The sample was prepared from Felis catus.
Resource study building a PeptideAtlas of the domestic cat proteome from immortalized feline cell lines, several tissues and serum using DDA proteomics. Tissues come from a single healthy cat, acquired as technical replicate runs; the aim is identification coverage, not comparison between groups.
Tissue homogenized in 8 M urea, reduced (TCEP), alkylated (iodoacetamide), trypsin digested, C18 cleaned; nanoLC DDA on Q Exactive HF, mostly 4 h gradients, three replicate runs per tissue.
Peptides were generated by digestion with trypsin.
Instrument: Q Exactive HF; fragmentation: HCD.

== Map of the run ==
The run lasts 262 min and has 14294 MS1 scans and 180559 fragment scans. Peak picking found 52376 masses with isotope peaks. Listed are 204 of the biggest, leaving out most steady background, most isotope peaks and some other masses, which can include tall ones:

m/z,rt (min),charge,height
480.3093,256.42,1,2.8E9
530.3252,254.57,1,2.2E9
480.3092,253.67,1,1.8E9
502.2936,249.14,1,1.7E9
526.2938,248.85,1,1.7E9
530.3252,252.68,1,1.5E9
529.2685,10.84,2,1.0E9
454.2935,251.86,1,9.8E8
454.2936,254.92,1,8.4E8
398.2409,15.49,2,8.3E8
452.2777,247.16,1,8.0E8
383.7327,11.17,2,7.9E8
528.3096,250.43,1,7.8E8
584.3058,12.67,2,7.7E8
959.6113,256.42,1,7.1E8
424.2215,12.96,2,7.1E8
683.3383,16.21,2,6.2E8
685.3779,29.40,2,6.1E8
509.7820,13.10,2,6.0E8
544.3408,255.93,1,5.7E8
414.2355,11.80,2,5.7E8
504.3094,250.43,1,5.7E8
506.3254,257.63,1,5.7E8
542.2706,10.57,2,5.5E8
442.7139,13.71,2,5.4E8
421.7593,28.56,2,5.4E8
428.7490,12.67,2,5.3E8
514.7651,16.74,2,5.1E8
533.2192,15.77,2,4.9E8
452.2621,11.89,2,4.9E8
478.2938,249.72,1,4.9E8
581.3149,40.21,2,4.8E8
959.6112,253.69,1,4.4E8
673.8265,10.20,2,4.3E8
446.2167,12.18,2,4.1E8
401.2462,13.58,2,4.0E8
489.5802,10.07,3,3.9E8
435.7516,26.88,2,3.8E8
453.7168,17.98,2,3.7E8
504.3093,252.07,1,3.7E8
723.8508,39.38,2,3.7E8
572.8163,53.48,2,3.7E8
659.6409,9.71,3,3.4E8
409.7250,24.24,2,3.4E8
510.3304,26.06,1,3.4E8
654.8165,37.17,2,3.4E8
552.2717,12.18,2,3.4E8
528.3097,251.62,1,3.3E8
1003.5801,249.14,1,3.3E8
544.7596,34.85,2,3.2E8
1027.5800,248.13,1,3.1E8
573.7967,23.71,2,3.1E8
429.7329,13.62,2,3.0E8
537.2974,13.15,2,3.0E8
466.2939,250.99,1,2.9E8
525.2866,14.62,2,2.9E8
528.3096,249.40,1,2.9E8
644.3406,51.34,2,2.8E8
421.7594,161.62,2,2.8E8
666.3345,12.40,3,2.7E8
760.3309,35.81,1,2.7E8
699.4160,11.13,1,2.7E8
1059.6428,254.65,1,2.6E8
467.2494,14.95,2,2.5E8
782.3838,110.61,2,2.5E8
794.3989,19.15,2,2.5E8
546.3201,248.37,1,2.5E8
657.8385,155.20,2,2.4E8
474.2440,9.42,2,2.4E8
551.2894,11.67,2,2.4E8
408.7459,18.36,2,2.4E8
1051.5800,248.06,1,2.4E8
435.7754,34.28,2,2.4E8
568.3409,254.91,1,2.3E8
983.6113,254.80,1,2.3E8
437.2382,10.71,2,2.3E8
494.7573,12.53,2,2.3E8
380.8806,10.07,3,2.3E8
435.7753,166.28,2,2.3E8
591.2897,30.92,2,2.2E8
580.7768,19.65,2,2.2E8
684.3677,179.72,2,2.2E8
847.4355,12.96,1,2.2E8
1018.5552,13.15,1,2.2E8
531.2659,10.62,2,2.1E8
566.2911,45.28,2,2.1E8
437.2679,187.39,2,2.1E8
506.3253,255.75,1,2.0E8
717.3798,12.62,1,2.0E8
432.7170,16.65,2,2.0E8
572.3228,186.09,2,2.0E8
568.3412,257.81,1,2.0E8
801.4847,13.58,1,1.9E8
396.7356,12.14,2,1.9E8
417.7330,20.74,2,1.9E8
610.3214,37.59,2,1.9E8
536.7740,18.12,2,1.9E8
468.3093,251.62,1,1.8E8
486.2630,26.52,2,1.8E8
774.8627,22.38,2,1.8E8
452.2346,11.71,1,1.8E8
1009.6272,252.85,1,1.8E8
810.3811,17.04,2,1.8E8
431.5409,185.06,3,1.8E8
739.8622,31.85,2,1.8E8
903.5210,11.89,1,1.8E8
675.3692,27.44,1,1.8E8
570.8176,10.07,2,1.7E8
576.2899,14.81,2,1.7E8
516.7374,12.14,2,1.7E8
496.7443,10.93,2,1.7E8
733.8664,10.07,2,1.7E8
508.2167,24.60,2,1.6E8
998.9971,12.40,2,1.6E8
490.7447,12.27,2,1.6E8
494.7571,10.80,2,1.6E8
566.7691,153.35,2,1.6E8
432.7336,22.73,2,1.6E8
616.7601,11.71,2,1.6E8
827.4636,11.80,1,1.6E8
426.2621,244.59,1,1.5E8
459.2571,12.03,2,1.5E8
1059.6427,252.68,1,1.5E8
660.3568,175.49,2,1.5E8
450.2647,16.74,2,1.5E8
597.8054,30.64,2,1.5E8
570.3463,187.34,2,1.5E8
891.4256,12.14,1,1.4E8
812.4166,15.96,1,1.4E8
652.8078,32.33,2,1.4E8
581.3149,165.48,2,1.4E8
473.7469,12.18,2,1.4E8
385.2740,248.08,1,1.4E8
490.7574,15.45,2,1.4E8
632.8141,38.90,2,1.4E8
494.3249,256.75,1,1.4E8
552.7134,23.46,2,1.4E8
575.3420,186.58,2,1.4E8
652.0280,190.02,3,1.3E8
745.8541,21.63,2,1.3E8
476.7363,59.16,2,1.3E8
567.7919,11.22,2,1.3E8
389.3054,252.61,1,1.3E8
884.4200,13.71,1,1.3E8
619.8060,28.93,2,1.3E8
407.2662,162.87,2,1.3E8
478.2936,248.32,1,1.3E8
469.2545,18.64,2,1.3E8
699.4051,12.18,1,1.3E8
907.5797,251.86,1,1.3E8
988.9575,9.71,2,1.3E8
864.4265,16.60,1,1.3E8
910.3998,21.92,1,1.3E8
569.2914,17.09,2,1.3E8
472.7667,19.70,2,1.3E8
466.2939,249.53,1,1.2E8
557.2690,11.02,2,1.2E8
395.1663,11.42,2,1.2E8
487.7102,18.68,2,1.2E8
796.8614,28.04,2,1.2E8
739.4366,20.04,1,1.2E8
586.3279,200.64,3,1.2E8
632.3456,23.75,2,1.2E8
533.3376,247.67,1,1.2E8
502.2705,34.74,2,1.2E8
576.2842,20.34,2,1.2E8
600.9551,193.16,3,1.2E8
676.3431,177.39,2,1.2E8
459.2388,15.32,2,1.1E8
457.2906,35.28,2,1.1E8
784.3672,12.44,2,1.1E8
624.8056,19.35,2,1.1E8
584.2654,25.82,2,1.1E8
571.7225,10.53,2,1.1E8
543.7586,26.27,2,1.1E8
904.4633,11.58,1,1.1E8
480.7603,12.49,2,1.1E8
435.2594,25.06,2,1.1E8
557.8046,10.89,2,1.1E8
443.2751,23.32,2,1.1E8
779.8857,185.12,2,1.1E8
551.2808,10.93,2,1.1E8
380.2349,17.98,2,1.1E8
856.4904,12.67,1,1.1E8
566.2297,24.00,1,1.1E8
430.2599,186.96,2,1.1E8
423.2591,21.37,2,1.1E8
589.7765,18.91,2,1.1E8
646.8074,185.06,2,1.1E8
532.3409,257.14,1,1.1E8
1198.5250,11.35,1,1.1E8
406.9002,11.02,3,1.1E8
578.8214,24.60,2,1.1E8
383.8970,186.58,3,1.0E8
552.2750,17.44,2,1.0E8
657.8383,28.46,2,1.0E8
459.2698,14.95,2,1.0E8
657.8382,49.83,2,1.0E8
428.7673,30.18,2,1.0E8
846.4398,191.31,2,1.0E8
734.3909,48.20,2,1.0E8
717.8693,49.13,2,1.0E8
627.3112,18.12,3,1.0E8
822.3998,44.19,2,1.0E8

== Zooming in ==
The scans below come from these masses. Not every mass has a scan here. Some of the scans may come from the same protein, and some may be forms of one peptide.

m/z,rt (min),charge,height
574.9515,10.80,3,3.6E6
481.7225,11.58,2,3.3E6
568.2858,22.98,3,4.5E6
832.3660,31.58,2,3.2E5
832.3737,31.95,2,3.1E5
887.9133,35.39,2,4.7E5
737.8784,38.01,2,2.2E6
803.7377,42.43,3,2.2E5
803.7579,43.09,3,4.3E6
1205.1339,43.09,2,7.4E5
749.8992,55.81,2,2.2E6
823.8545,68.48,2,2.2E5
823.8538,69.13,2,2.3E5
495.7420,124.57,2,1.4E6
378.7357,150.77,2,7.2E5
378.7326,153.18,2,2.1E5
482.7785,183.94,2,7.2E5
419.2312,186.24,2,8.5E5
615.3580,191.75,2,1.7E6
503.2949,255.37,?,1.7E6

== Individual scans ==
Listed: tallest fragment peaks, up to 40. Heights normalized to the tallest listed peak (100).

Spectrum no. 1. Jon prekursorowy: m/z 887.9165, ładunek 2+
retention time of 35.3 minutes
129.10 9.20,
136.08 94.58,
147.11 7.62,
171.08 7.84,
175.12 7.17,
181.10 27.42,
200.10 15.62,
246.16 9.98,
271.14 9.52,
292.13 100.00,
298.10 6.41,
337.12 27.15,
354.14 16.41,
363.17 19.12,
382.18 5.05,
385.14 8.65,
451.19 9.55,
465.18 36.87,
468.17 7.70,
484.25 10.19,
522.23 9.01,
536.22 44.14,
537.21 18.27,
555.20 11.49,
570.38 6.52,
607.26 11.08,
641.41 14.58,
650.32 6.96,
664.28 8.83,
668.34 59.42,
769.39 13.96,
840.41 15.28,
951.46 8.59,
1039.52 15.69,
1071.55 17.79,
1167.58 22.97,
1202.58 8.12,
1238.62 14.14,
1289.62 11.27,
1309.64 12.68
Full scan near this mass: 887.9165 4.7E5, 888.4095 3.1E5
Fragment matches:
147.11 → y1
570.38 → y5
641.41 → y6
1071.55 → y10
1202.58 → y11
1289.62 → y12
298.10 → b3
385.14 → b4
129.10 → y1-H2O
468.17 → b5-H2O
555.20 → b6-H2O
Possible identities:
1) [Gln->pyro-Glu]-QADSTSMGEEDAGPLRK (very likely)
Protein: G protein-regulated inducer of neurite outgrowth C-terminal domain-containing protein (GPRIN1, A0ABI7ZHQ7)

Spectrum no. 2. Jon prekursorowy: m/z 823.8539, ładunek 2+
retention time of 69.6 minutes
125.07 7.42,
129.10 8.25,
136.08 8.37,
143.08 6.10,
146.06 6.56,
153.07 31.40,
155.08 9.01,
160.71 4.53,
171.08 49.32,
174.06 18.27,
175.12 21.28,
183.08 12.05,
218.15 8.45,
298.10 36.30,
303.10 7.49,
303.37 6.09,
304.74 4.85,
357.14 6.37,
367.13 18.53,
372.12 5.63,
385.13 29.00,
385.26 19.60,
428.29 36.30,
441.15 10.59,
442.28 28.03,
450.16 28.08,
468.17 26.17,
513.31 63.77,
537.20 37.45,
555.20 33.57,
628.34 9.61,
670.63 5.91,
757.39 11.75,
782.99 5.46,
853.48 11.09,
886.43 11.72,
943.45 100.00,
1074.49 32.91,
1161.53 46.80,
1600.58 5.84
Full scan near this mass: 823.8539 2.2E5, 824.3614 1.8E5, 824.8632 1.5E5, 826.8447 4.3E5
Compared with scan 1, this peptide measures about 128.13 Da lighter. The peaks in common include that scan's b3 and b4. Shifted by that mass: scan 1's y10 to 943.45 (y9 here).
Fragment matches:
175.12 → y1
385.26 → y3
442.28 → y4
513.31 → y5
628.34 → y6
757.39 → y7
886.43 → y8
943.45 → y9
1074.49 → y10
1161.53 → y11
183.08 → b2
298.10 → b3
385.13 → b4
367.13 → b4-H2O
468.17 → b5-H2O
555.20 → b6-H2O
155.08 → a2
357.14 → a4
Possible identities:
1) [Gln->pyro-Glu]-QADSTSMGEEDAGPLR (near certain)
Protein: G protein-regulated inducer of neurite outgrowth C-terminal domain-containing protein (GPRIN1, A0ABI7ZHQ7)

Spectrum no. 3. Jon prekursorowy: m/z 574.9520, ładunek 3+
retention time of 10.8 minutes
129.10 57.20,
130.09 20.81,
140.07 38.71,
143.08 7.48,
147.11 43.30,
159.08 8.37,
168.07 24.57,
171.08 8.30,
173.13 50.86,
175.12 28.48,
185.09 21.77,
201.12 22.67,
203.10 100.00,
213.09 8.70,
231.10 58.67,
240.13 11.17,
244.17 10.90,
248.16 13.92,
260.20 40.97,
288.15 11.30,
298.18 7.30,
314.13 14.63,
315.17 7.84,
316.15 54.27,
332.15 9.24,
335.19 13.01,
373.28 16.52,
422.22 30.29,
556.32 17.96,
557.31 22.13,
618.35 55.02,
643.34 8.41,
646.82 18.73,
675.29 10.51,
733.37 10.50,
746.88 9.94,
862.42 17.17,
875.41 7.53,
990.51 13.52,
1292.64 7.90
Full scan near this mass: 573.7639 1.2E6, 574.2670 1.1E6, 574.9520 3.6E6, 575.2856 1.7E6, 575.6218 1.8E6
Fragment matches:
147.11 → y1
248.16 → y2
335.19 → y3
422.22 → y4
618.35 → y6
733.37 → y7
862.42 → y8
990.51 → y9
1292.64 → y12
646.82 → y12++
746.88 → y14++
231.10 → b2
332.15 → b3
129.10 → y1-H2O
130.09 → y1-NH3
213.09 → b2-H2O
314.13 → b3-H2O
203.10 → a2
173.13 → int TV-CO
201.12 → int TV
288.15 → int TVS
Possible identities:
1) TETVSSQKEDPVSSTK (near certain)
Protein: G protein-regulated inducer of neurite outgrowth C-terminal domain-containing protein (GPRIN1, A0ABI7ZHQ7)

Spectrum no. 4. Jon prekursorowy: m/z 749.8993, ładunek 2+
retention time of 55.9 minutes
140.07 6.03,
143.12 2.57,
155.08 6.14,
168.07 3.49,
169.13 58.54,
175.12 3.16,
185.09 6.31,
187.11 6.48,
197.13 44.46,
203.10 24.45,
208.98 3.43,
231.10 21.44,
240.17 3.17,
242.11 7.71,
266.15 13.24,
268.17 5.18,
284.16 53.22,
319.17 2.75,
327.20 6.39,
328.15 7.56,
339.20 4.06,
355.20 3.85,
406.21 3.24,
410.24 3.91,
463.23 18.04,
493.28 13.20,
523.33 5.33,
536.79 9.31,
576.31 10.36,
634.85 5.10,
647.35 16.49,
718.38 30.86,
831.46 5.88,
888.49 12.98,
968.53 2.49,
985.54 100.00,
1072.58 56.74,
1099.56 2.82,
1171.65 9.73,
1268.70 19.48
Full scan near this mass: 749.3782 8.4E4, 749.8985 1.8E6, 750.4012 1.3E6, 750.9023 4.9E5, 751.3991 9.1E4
Fragment matches:
175.12 → y1
319.17 → y3
406.21 → y4
463.23 → y5
576.31 → y6
647.35 → y7
718.38 → y8
831.46 → y9
888.49 → y10
985.54 → y11
493.28 → y11++
1072.58 → y12
536.79 → y12++
1171.65 → y13
1268.70 → y14
634.85 → y14++
231.10 → b2
328.15 → b3
968.53 → y11-NH3
203.10 → a2
155.08 → int PG
169.13 → int PV-CO
185.09 → int SP
187.11 → int VS
197.13 → int PV
242.11 → int SPG
266.15 → int PVS-H2O
268.17 → int PGI
284.16 → int PVS
339.20 → int PGIA
355.20 → int SPGI
410.24 → int PGIAA
523.33 → int PGIAAL
Possible identities:
1) TEPVSPGIAALGSSGR (near certain)
Protein: G protein-regulated inducer of neurite outgrowth C-terminal domain-containing protein (GPRIN1, A0ABI7ZHQ7)

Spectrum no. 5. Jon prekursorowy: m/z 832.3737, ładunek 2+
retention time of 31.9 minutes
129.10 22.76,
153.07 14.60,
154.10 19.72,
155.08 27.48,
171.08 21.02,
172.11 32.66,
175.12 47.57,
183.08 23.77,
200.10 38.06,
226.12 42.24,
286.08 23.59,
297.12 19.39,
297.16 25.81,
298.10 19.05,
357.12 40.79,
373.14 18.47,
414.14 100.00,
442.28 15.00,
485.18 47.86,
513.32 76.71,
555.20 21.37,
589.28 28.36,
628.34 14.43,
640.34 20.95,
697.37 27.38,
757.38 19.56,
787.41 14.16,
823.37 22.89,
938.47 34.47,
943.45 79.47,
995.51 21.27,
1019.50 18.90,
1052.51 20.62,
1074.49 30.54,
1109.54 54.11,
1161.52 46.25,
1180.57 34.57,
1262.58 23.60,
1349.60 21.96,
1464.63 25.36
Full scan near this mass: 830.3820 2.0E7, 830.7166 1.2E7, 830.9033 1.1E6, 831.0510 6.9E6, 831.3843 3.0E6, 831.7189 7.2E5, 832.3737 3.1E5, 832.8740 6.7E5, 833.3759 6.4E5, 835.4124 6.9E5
Against scan 2, the neutral mass is about 17.04 Da heavier. The peaks in common include scan 2's y1, y4, y5, y6, y7, y9, y10 and y11.
Fragment matches:
175.12 → y1
442.28 → y4
513.32 → y5
628.34 → y6
757.38 → y7
943.45 → y9
1074.49 → y10
1161.52 → y11
1262.58 → y12
1349.60 → y13
1464.63 → y14
200.10 → b2
183.08 → b2-NH3
297.12 → b3-H2O
298.10 → b3-NH3
172.11 → a2
823.37 → precursor-H2O++
155.08 → int GP
226.12 → int AGP
373.14 → int EDAG
Possible identities:
1) QADSTSMGEEDAGPLR (near certain)
Protein: G protein-regulated inducer of neurite outgrowth C-terminal domain-containing protein (GPRIN1, A0ABI7ZHQ7)

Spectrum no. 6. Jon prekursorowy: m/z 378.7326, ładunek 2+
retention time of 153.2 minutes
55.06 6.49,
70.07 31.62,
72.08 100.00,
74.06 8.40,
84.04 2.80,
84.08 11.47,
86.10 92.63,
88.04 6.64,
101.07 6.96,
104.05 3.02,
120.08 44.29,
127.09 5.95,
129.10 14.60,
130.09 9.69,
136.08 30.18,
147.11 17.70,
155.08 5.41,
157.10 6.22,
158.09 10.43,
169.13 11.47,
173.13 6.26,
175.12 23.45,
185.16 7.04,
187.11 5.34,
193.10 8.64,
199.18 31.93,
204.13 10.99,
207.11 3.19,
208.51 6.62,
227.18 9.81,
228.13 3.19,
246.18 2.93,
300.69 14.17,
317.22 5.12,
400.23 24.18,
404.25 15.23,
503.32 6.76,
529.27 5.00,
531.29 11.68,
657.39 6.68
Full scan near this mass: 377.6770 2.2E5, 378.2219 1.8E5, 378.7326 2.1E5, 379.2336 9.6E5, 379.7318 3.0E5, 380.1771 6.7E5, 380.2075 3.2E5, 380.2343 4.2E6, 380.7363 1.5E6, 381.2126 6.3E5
Fragment matches:
147.11 → y1
204.13 → y2
317.22 → y3
404.25 → y4
503.32 → y5
300.69 → y6++
657.39 → y7
157.10 → b2
130.09 → y1-NH3
187.11 → y2-NH3
129.10 → a2
127.09 → int GP-CO
155.08 → int GP
70.07 → P immonium
72.08 → V immonium
84.08 → K-NH3 immonium
86.10 → L/I immonium
Possible identities:
1) VGPVSLGK (near certain)
Protein: G protein-regulated inducer of neurite outgrowth C-terminal domain-containing protein (GPRIN1, A0ABI7ZHQ7)

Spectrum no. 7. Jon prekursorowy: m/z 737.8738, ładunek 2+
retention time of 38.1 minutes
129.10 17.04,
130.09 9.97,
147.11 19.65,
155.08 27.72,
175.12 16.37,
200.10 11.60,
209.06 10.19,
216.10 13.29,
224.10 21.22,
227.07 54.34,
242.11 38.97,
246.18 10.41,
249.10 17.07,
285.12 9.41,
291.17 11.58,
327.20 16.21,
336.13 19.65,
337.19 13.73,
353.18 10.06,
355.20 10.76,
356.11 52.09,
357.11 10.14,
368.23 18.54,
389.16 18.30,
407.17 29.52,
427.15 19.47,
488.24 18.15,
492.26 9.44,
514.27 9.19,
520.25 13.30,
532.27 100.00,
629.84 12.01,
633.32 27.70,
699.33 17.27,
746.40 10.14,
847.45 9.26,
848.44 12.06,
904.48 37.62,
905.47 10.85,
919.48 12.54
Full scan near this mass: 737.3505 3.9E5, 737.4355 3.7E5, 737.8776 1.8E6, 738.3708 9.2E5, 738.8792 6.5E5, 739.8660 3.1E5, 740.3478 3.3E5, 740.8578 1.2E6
Fragment matches:
147.11 → y1
291.17 → y3
532.27 → y6
633.32 → y7
746.40 → y8
847.45 → y9
904.48 → y10
629.84 → y14++
129.10 → y1-H2O
130.09 → y1-NH3
514.27 → y6-H2O
224.10 → int PGS-H2O
242.11 → int PGS
355.20 → int PGSL
Possible identities:
1) TDPGSLGTLTPGSSGK (near certain)
Protein: G protein-regulated inducer of neurite outgrowth C-terminal domain-containing protein (GPRIN1, A0ABI7ZHQ7)

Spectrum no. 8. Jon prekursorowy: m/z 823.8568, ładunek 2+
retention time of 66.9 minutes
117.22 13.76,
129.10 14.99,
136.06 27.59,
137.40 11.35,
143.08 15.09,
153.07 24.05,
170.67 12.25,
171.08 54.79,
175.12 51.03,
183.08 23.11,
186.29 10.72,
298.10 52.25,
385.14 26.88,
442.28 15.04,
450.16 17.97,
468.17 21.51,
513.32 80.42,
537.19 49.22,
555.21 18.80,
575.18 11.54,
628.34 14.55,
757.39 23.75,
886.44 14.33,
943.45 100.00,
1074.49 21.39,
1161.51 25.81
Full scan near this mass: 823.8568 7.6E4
The same precursor as scan 2, but 3 min earlier. Shared peaks include that scan's y4, y5, y6, y7, y8, y9, y10 and y11.
Fragment matches:
175.12 → y1
442.28 → y4
513.32 → y5
628.34 → y6
757.39 → y7
886.44 → y8
943.45 → y9
1074.49 → y10
1161.51 → y11
183.08 → b2
298.10 → b3
385.14 → b4
468.17 → b5-H2O
555.21 → b6-H2O
Possible identities:
1) [Gln->pyro-Glu]-QADSTSMGEEDAGPLR (near certain)
Protein: G protein-regulated inducer of neurite outgrowth C-terminal domain-containing protein (GPRIN1, A0ABI7ZHQ7)

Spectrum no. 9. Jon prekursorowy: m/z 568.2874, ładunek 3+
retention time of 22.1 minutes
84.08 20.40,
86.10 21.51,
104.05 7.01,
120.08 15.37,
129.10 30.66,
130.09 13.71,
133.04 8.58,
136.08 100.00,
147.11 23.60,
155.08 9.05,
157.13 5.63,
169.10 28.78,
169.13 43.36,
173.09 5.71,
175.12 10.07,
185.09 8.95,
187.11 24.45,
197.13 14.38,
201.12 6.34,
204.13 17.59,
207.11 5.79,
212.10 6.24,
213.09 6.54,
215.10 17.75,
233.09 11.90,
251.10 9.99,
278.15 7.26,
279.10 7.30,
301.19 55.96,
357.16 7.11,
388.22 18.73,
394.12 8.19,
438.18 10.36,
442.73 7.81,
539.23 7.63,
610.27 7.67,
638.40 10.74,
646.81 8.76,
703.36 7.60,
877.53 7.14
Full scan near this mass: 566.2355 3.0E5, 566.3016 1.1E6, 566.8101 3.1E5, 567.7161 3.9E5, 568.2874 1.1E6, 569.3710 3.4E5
Fragment matches:
147.11 → y1
204.13 → y2
301.19 → y3
388.22 → y4
703.36 → y7
646.81 → y12++
215.10 → b2
129.10 → y1-H2O
130.09 → y1-NH3
187.11 → a2
357.16 → int PVC[Carbamidomethyl]
84.08 → K-NH3 immonium
133.04 → C(cam) immonium
Possible identities:
1) VDPVC[Carbamidomethyl]SDKVDTVSPGK (very likely)
Protein: G protein-regulated inducer of neurite outgrowth C-terminal domain-containing protein (GPRIN1, A0ABI7ZHQ7)

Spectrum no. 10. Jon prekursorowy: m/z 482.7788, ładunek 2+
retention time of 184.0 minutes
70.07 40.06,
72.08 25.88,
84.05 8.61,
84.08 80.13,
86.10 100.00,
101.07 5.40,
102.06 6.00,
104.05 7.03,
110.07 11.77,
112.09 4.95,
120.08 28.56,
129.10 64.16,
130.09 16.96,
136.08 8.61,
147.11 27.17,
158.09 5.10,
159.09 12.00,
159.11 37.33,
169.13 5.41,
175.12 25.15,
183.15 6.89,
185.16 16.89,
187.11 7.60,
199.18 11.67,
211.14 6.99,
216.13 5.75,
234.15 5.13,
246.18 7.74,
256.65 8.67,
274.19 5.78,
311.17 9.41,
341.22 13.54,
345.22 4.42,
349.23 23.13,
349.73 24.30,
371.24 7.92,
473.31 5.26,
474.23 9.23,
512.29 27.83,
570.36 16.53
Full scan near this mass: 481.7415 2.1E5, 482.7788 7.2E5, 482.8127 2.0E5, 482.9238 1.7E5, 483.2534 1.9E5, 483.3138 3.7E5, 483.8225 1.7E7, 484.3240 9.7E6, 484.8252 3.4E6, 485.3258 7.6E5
Fragment matches:
147.11 → y1
129.10 → y1-H2O
130.09 → y1-NH3
185.16 → a2
72.08 → V immonium
84.08 → K-NH3 immonium
86.10 → L/I immonium
120.08 → F immonium
Possible identities:
1) LVNDKFTK (toss-up)
Protein: Major facilitator superfamily (MFS) profile domain-containing protein (SV2B, A0ABI7WP21), if the peptide is right

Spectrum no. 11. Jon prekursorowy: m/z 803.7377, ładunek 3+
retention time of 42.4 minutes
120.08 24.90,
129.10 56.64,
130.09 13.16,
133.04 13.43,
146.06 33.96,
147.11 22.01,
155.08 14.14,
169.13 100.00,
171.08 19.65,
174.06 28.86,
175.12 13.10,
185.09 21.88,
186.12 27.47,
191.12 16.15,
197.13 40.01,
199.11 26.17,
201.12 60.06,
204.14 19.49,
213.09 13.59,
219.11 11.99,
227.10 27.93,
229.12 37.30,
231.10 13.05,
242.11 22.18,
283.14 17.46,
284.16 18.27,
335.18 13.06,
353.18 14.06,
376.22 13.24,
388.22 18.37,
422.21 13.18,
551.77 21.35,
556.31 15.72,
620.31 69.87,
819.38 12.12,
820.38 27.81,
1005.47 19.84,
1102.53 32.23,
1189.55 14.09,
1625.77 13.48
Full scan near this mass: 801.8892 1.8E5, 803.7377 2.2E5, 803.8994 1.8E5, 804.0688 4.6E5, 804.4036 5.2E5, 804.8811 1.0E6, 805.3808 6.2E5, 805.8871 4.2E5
Fragment matches:
147.11 → y1
204.14 → y2
335.18 → y3
422.21 → y4
620.31 → y6
820.38 → y8
1005.47 → y10
1102.53 → y11
551.77 → y11++
1189.55 → y12
1625.77 → y16
229.12 → b2
129.10 → y1-H2O
130.09 → y1-NH3
186.12 → y2-H2O
201.12 → a2
242.11 → int SPG
283.14 → int PGQ
284.16 → int PVS
556.31 → int PVSSGK
Possible identities:
1) VEPVSSGKPEPLSPGQAEPTSMGK (very likely)
Protein: G protein-regulated inducer of neurite outgrowth C-terminal domain-containing protein (GPRIN1, A0ABI7ZHQ7)

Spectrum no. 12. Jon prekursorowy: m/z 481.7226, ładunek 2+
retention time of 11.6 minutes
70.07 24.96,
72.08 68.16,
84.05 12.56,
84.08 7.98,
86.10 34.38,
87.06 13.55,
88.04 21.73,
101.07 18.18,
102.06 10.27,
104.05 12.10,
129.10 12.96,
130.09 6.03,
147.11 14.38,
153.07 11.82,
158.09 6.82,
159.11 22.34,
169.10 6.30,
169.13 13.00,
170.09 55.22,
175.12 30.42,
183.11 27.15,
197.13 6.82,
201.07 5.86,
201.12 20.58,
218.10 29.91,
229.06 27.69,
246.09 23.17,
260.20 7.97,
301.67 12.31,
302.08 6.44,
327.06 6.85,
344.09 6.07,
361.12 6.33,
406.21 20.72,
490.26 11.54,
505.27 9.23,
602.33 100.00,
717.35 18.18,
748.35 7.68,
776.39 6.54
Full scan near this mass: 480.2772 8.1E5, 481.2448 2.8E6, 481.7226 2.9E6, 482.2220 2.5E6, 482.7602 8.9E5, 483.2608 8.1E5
Fragment matches:
175.12 → y1
406.21 → y4
505.27 → y5
602.33 → y6
301.67 → y6++
717.35 → y7
246.09 → b2
361.12 → b3
158.09 → y1-NH3
229.06 → b2-NH3
344.09 → b3-NH3
87.06 → a1
218.10 → a2
169.13 → int PV-CO
197.13 → int PV
70.07 → P immonium
72.08 → V immonium
88.04 → D immonium
104.05 → M immonium
Possible identities:
1) NMDPVSSGR (near certain)
Protein: G protein-regulated inducer of neurite outgrowth C-terminal domain-containing protein (GPRIN1, A0ABI7ZHQ7)

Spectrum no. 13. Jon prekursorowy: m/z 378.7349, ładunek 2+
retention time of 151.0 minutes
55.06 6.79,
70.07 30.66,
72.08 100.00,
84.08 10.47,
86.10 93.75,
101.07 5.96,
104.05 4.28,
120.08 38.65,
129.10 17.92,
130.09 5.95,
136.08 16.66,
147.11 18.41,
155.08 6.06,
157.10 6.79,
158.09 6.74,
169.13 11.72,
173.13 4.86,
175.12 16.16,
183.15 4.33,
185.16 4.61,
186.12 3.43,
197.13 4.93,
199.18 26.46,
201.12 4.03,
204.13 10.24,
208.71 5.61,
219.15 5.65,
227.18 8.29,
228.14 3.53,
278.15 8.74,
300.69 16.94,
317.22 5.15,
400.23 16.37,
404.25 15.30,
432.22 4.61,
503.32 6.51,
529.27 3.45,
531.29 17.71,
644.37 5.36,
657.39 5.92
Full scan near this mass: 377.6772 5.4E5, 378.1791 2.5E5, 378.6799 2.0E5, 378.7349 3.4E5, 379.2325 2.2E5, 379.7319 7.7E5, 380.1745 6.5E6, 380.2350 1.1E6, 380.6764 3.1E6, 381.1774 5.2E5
Same precursor as scan 6, but 2 min earlier. Recurring here: scan 6's b2, y1, y2, y3, y4, y5, y6++ and y7.
Fragment matches:
147.11 → y1
204.13 → y2
317.22 → y3
404.25 → y4
503.32 → y5
300.69 → y6++
657.39 → y7
157.10 → b2
130.09 → y1-NH3
186.12 → y2-H2O
129.10 → a2
155.08 → int GP
169.13 → int PV-CO
173.13 → int SL-CO
197.13 → int PV
201.12 → int SL
70.07 → P immonium
72.08 → V immonium
84.08 → K-NH3 immonium
86.10 → L/I immonium
Possible identities:
1) VGPVSLGK (near certain)
Protein: G protein-regulated inducer of neurite outgrowth C-terminal domain-containing protein (GPRIN1, A0ABI7ZHQ7)

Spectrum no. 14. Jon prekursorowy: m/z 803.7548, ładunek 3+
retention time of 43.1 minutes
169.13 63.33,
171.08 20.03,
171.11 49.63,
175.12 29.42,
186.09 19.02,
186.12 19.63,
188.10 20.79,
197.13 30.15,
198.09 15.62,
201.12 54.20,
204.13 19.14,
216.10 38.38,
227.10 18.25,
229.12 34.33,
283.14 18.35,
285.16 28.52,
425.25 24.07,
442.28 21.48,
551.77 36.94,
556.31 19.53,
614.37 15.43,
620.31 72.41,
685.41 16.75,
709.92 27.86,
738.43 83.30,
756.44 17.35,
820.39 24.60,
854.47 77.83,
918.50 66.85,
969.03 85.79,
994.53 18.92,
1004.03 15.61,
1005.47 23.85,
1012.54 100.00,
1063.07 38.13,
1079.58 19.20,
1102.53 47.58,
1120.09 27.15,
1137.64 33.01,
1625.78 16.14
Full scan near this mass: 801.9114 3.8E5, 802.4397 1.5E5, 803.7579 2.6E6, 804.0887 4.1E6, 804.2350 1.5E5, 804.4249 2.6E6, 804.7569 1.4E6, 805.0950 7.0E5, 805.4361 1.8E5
The same precursor as scan 11. The peaks in common include that scan's b2, y2, y6, y8, y10, y11, y11++ and y16.
Fragment matches:
204.13 → y2
620.31 → y6
820.39 → y8
1005.47 → y10
1102.53 → y11
551.77 → y11++
1625.78 → y16
229.12 → b2
186.12 → y2-H2O
201.12 → a2
283.14 → int PGQ
556.31 → int PVSSGK
Possible identities:
1) VEPVSSGKPEPLSPGQAEPTSMGK (very likely)
Protein: G protein-regulated inducer of neurite outgrowth C-terminal domain-containing protein (GPRIN1, A0ABI7ZHQ7)

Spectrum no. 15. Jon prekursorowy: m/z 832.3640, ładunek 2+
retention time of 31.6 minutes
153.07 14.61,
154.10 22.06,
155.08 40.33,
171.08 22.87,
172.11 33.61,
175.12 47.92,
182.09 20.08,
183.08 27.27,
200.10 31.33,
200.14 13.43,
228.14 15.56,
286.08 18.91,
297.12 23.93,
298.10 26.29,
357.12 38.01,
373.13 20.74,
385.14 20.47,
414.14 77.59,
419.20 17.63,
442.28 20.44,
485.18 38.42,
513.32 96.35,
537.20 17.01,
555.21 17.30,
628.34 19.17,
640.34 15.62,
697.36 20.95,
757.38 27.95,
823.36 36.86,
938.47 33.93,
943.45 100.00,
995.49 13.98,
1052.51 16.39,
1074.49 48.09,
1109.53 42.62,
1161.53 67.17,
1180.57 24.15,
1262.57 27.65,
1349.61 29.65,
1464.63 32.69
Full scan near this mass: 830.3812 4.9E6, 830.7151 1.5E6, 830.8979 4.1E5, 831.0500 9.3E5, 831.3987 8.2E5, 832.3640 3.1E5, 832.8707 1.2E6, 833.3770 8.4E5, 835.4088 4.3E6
The same precursor as scan 5 and at about the same time. The peaks in common include that scan's y6, y7, y9, y10, y11, y12, y13 and y14.
Fragment matches:
175.12 → y1
442.28 → y4
513.32 → y5
628.34 → y6
757.38 → y7
943.45 → y9
1074.49 → y10
1161.53 → y11
1262.57 → y12
1349.61 → y13
1464.63 → y14
200.10 → b2
182.09 → b2-H2O
183.08 → b2-NH3
297.12 → b3-H2O
298.10 → b3-NH3
385.14 → b4-NH3
172.11 → a2
823.36 → precursor-H2O++
155.08 → int GP
373.13 → int EDAG
Possible identities:
1) QADSTSMGEEDAGPLR (near certain)
Protein: G protein-regulated inducer of neurite outgrowth C-terminal domain-containing protein (GPRIN1, A0ABI7ZHQ7)

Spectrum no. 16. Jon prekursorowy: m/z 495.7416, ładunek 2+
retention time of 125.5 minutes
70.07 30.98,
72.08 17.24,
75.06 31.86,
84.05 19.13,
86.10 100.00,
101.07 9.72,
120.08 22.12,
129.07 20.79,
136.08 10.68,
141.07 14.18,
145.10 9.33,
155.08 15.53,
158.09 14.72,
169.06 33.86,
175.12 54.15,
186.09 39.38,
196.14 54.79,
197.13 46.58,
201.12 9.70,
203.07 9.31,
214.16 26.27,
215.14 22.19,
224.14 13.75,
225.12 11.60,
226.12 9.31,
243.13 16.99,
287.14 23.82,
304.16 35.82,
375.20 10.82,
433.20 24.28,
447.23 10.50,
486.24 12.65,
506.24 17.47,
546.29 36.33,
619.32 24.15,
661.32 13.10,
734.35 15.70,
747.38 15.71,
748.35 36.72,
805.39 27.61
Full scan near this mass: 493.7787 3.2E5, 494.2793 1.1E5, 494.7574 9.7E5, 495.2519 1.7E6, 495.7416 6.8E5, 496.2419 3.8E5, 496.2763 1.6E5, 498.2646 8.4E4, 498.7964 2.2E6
Fragment matches:
175.12 → y1
304.16 → y2
375.20 → y3
506.24 → y4
619.32 → y5
734.35 → y6
805.39 → y7
186.09 → b2
287.14 → y2-NH3
169.06 → b2-NH3
158.09 → a2
84.05 → E-H2O immonium
86.10 → L/I immonium
101.07 → Q immonium
Possible identities:
1) GQADLMAER (near certain)
Protein: Major facilitator superfamily (MFS) profile domain-containing protein (SV2B, A0ABI7WP21)
Probable second peptide in the scan: QLSDIEER (2+), giving y3 433.20, y4 546.29, y5 661.32, y6 748.35

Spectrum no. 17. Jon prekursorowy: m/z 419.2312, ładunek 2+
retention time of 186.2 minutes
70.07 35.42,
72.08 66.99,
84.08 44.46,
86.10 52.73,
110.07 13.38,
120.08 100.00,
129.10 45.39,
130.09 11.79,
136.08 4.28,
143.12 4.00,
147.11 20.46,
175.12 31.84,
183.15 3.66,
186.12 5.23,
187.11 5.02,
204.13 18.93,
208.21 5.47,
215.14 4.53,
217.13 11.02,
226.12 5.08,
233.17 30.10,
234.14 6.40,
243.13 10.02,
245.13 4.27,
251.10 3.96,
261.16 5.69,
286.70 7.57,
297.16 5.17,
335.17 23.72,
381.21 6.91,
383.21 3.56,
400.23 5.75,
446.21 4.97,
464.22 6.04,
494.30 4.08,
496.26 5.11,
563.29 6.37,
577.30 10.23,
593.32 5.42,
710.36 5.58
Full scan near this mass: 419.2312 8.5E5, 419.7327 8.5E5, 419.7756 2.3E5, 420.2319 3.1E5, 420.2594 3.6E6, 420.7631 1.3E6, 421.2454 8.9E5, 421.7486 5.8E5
Fragment matches:
147.11 → y1
204.13 → y2
335.17 → y3
464.22 → y4
577.30 → y5
261.16 → b2
129.10 → y1-H2O
130.09 → y1-NH3
186.12 → y2-H2O
187.11 → y2-NH3
446.21 → y4-H2O
233.17 → a2
215.14 → int LE-CO
243.13 → int LE
84.08 → K-NH3 immonium
86.10 → L/I immonium
120.08 → F immonium
Possible identities:
1) FLLEMGK (near certain)
Protein: Major facilitator superfamily (MFS) profile domain-containing protein (SV2B, A0ABI7WP21)

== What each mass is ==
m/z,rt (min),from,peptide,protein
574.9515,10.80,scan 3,TETVSSQKEDPVSSTK,GPRIN1
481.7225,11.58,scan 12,NMDPVSSGR,GPRIN1
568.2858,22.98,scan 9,VDPVC[Carbamidomethyl]SDKVDTVSPGK,GPRIN1
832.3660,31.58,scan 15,QADSTSMGEEDAGPLR,GPRIN1
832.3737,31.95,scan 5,QADSTSMGEEDAGPLR,GPRIN1
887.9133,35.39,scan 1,[Gln->pyro-Glu]-QADSTSMGEEDAGPLRK,GPRIN1
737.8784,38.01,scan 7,TDPGSLGTLTPGSSGK,GPRIN1
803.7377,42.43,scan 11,VEPVSSGKPEPLSPGQAEPTSMGK,GPRIN1
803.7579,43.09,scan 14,VEPVSSGKPEPLSPGQAEPTSMGK,GPRIN1
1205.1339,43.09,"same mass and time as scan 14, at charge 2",VEPVSSGKPEPLSPGQAEPTSMGK,GPRIN1
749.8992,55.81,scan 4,TEPVSPGIAALGSSGR,GPRIN1
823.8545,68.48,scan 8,[Gln->pyro-Glu]-QADSTSMGEEDAGPLR,GPRIN1
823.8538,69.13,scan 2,[Gln->pyro-Glu]-QADSTSMGEEDAGPLR,GPRIN1
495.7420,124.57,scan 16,GQADLMAER,SV2B
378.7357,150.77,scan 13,VGPVSLGK,GPRIN1
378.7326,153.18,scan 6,VGPVSLGK,GPRIN1
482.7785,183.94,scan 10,LVNDKFTK (uncertain),"SV2B, if the peptide is right"
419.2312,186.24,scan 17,FLLEMGK,SV2B
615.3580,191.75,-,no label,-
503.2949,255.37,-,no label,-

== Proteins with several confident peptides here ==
- Scans 1, 2, 3, 4, 5, 6, 7, 8, 9, 11, 12, 13, 14 and 15: 9 peptides of G protein-regulated inducer of neurite outgrowth C-terminal domain-containing protein (GPRIN1, A0ABI7ZHQ7). These scans cover residues 119-135, 176-191, 264-295 and 368-424 of its 963 residues.
- Scans 16 and 17: 2 peptides of Major facilitator superfamily (MFS) profile domain-containing protein (SV2B, A0ABI7WP21). These scans cover residues 76-84 and 303-309 of its 707 residues. Scan 10 may belong here too.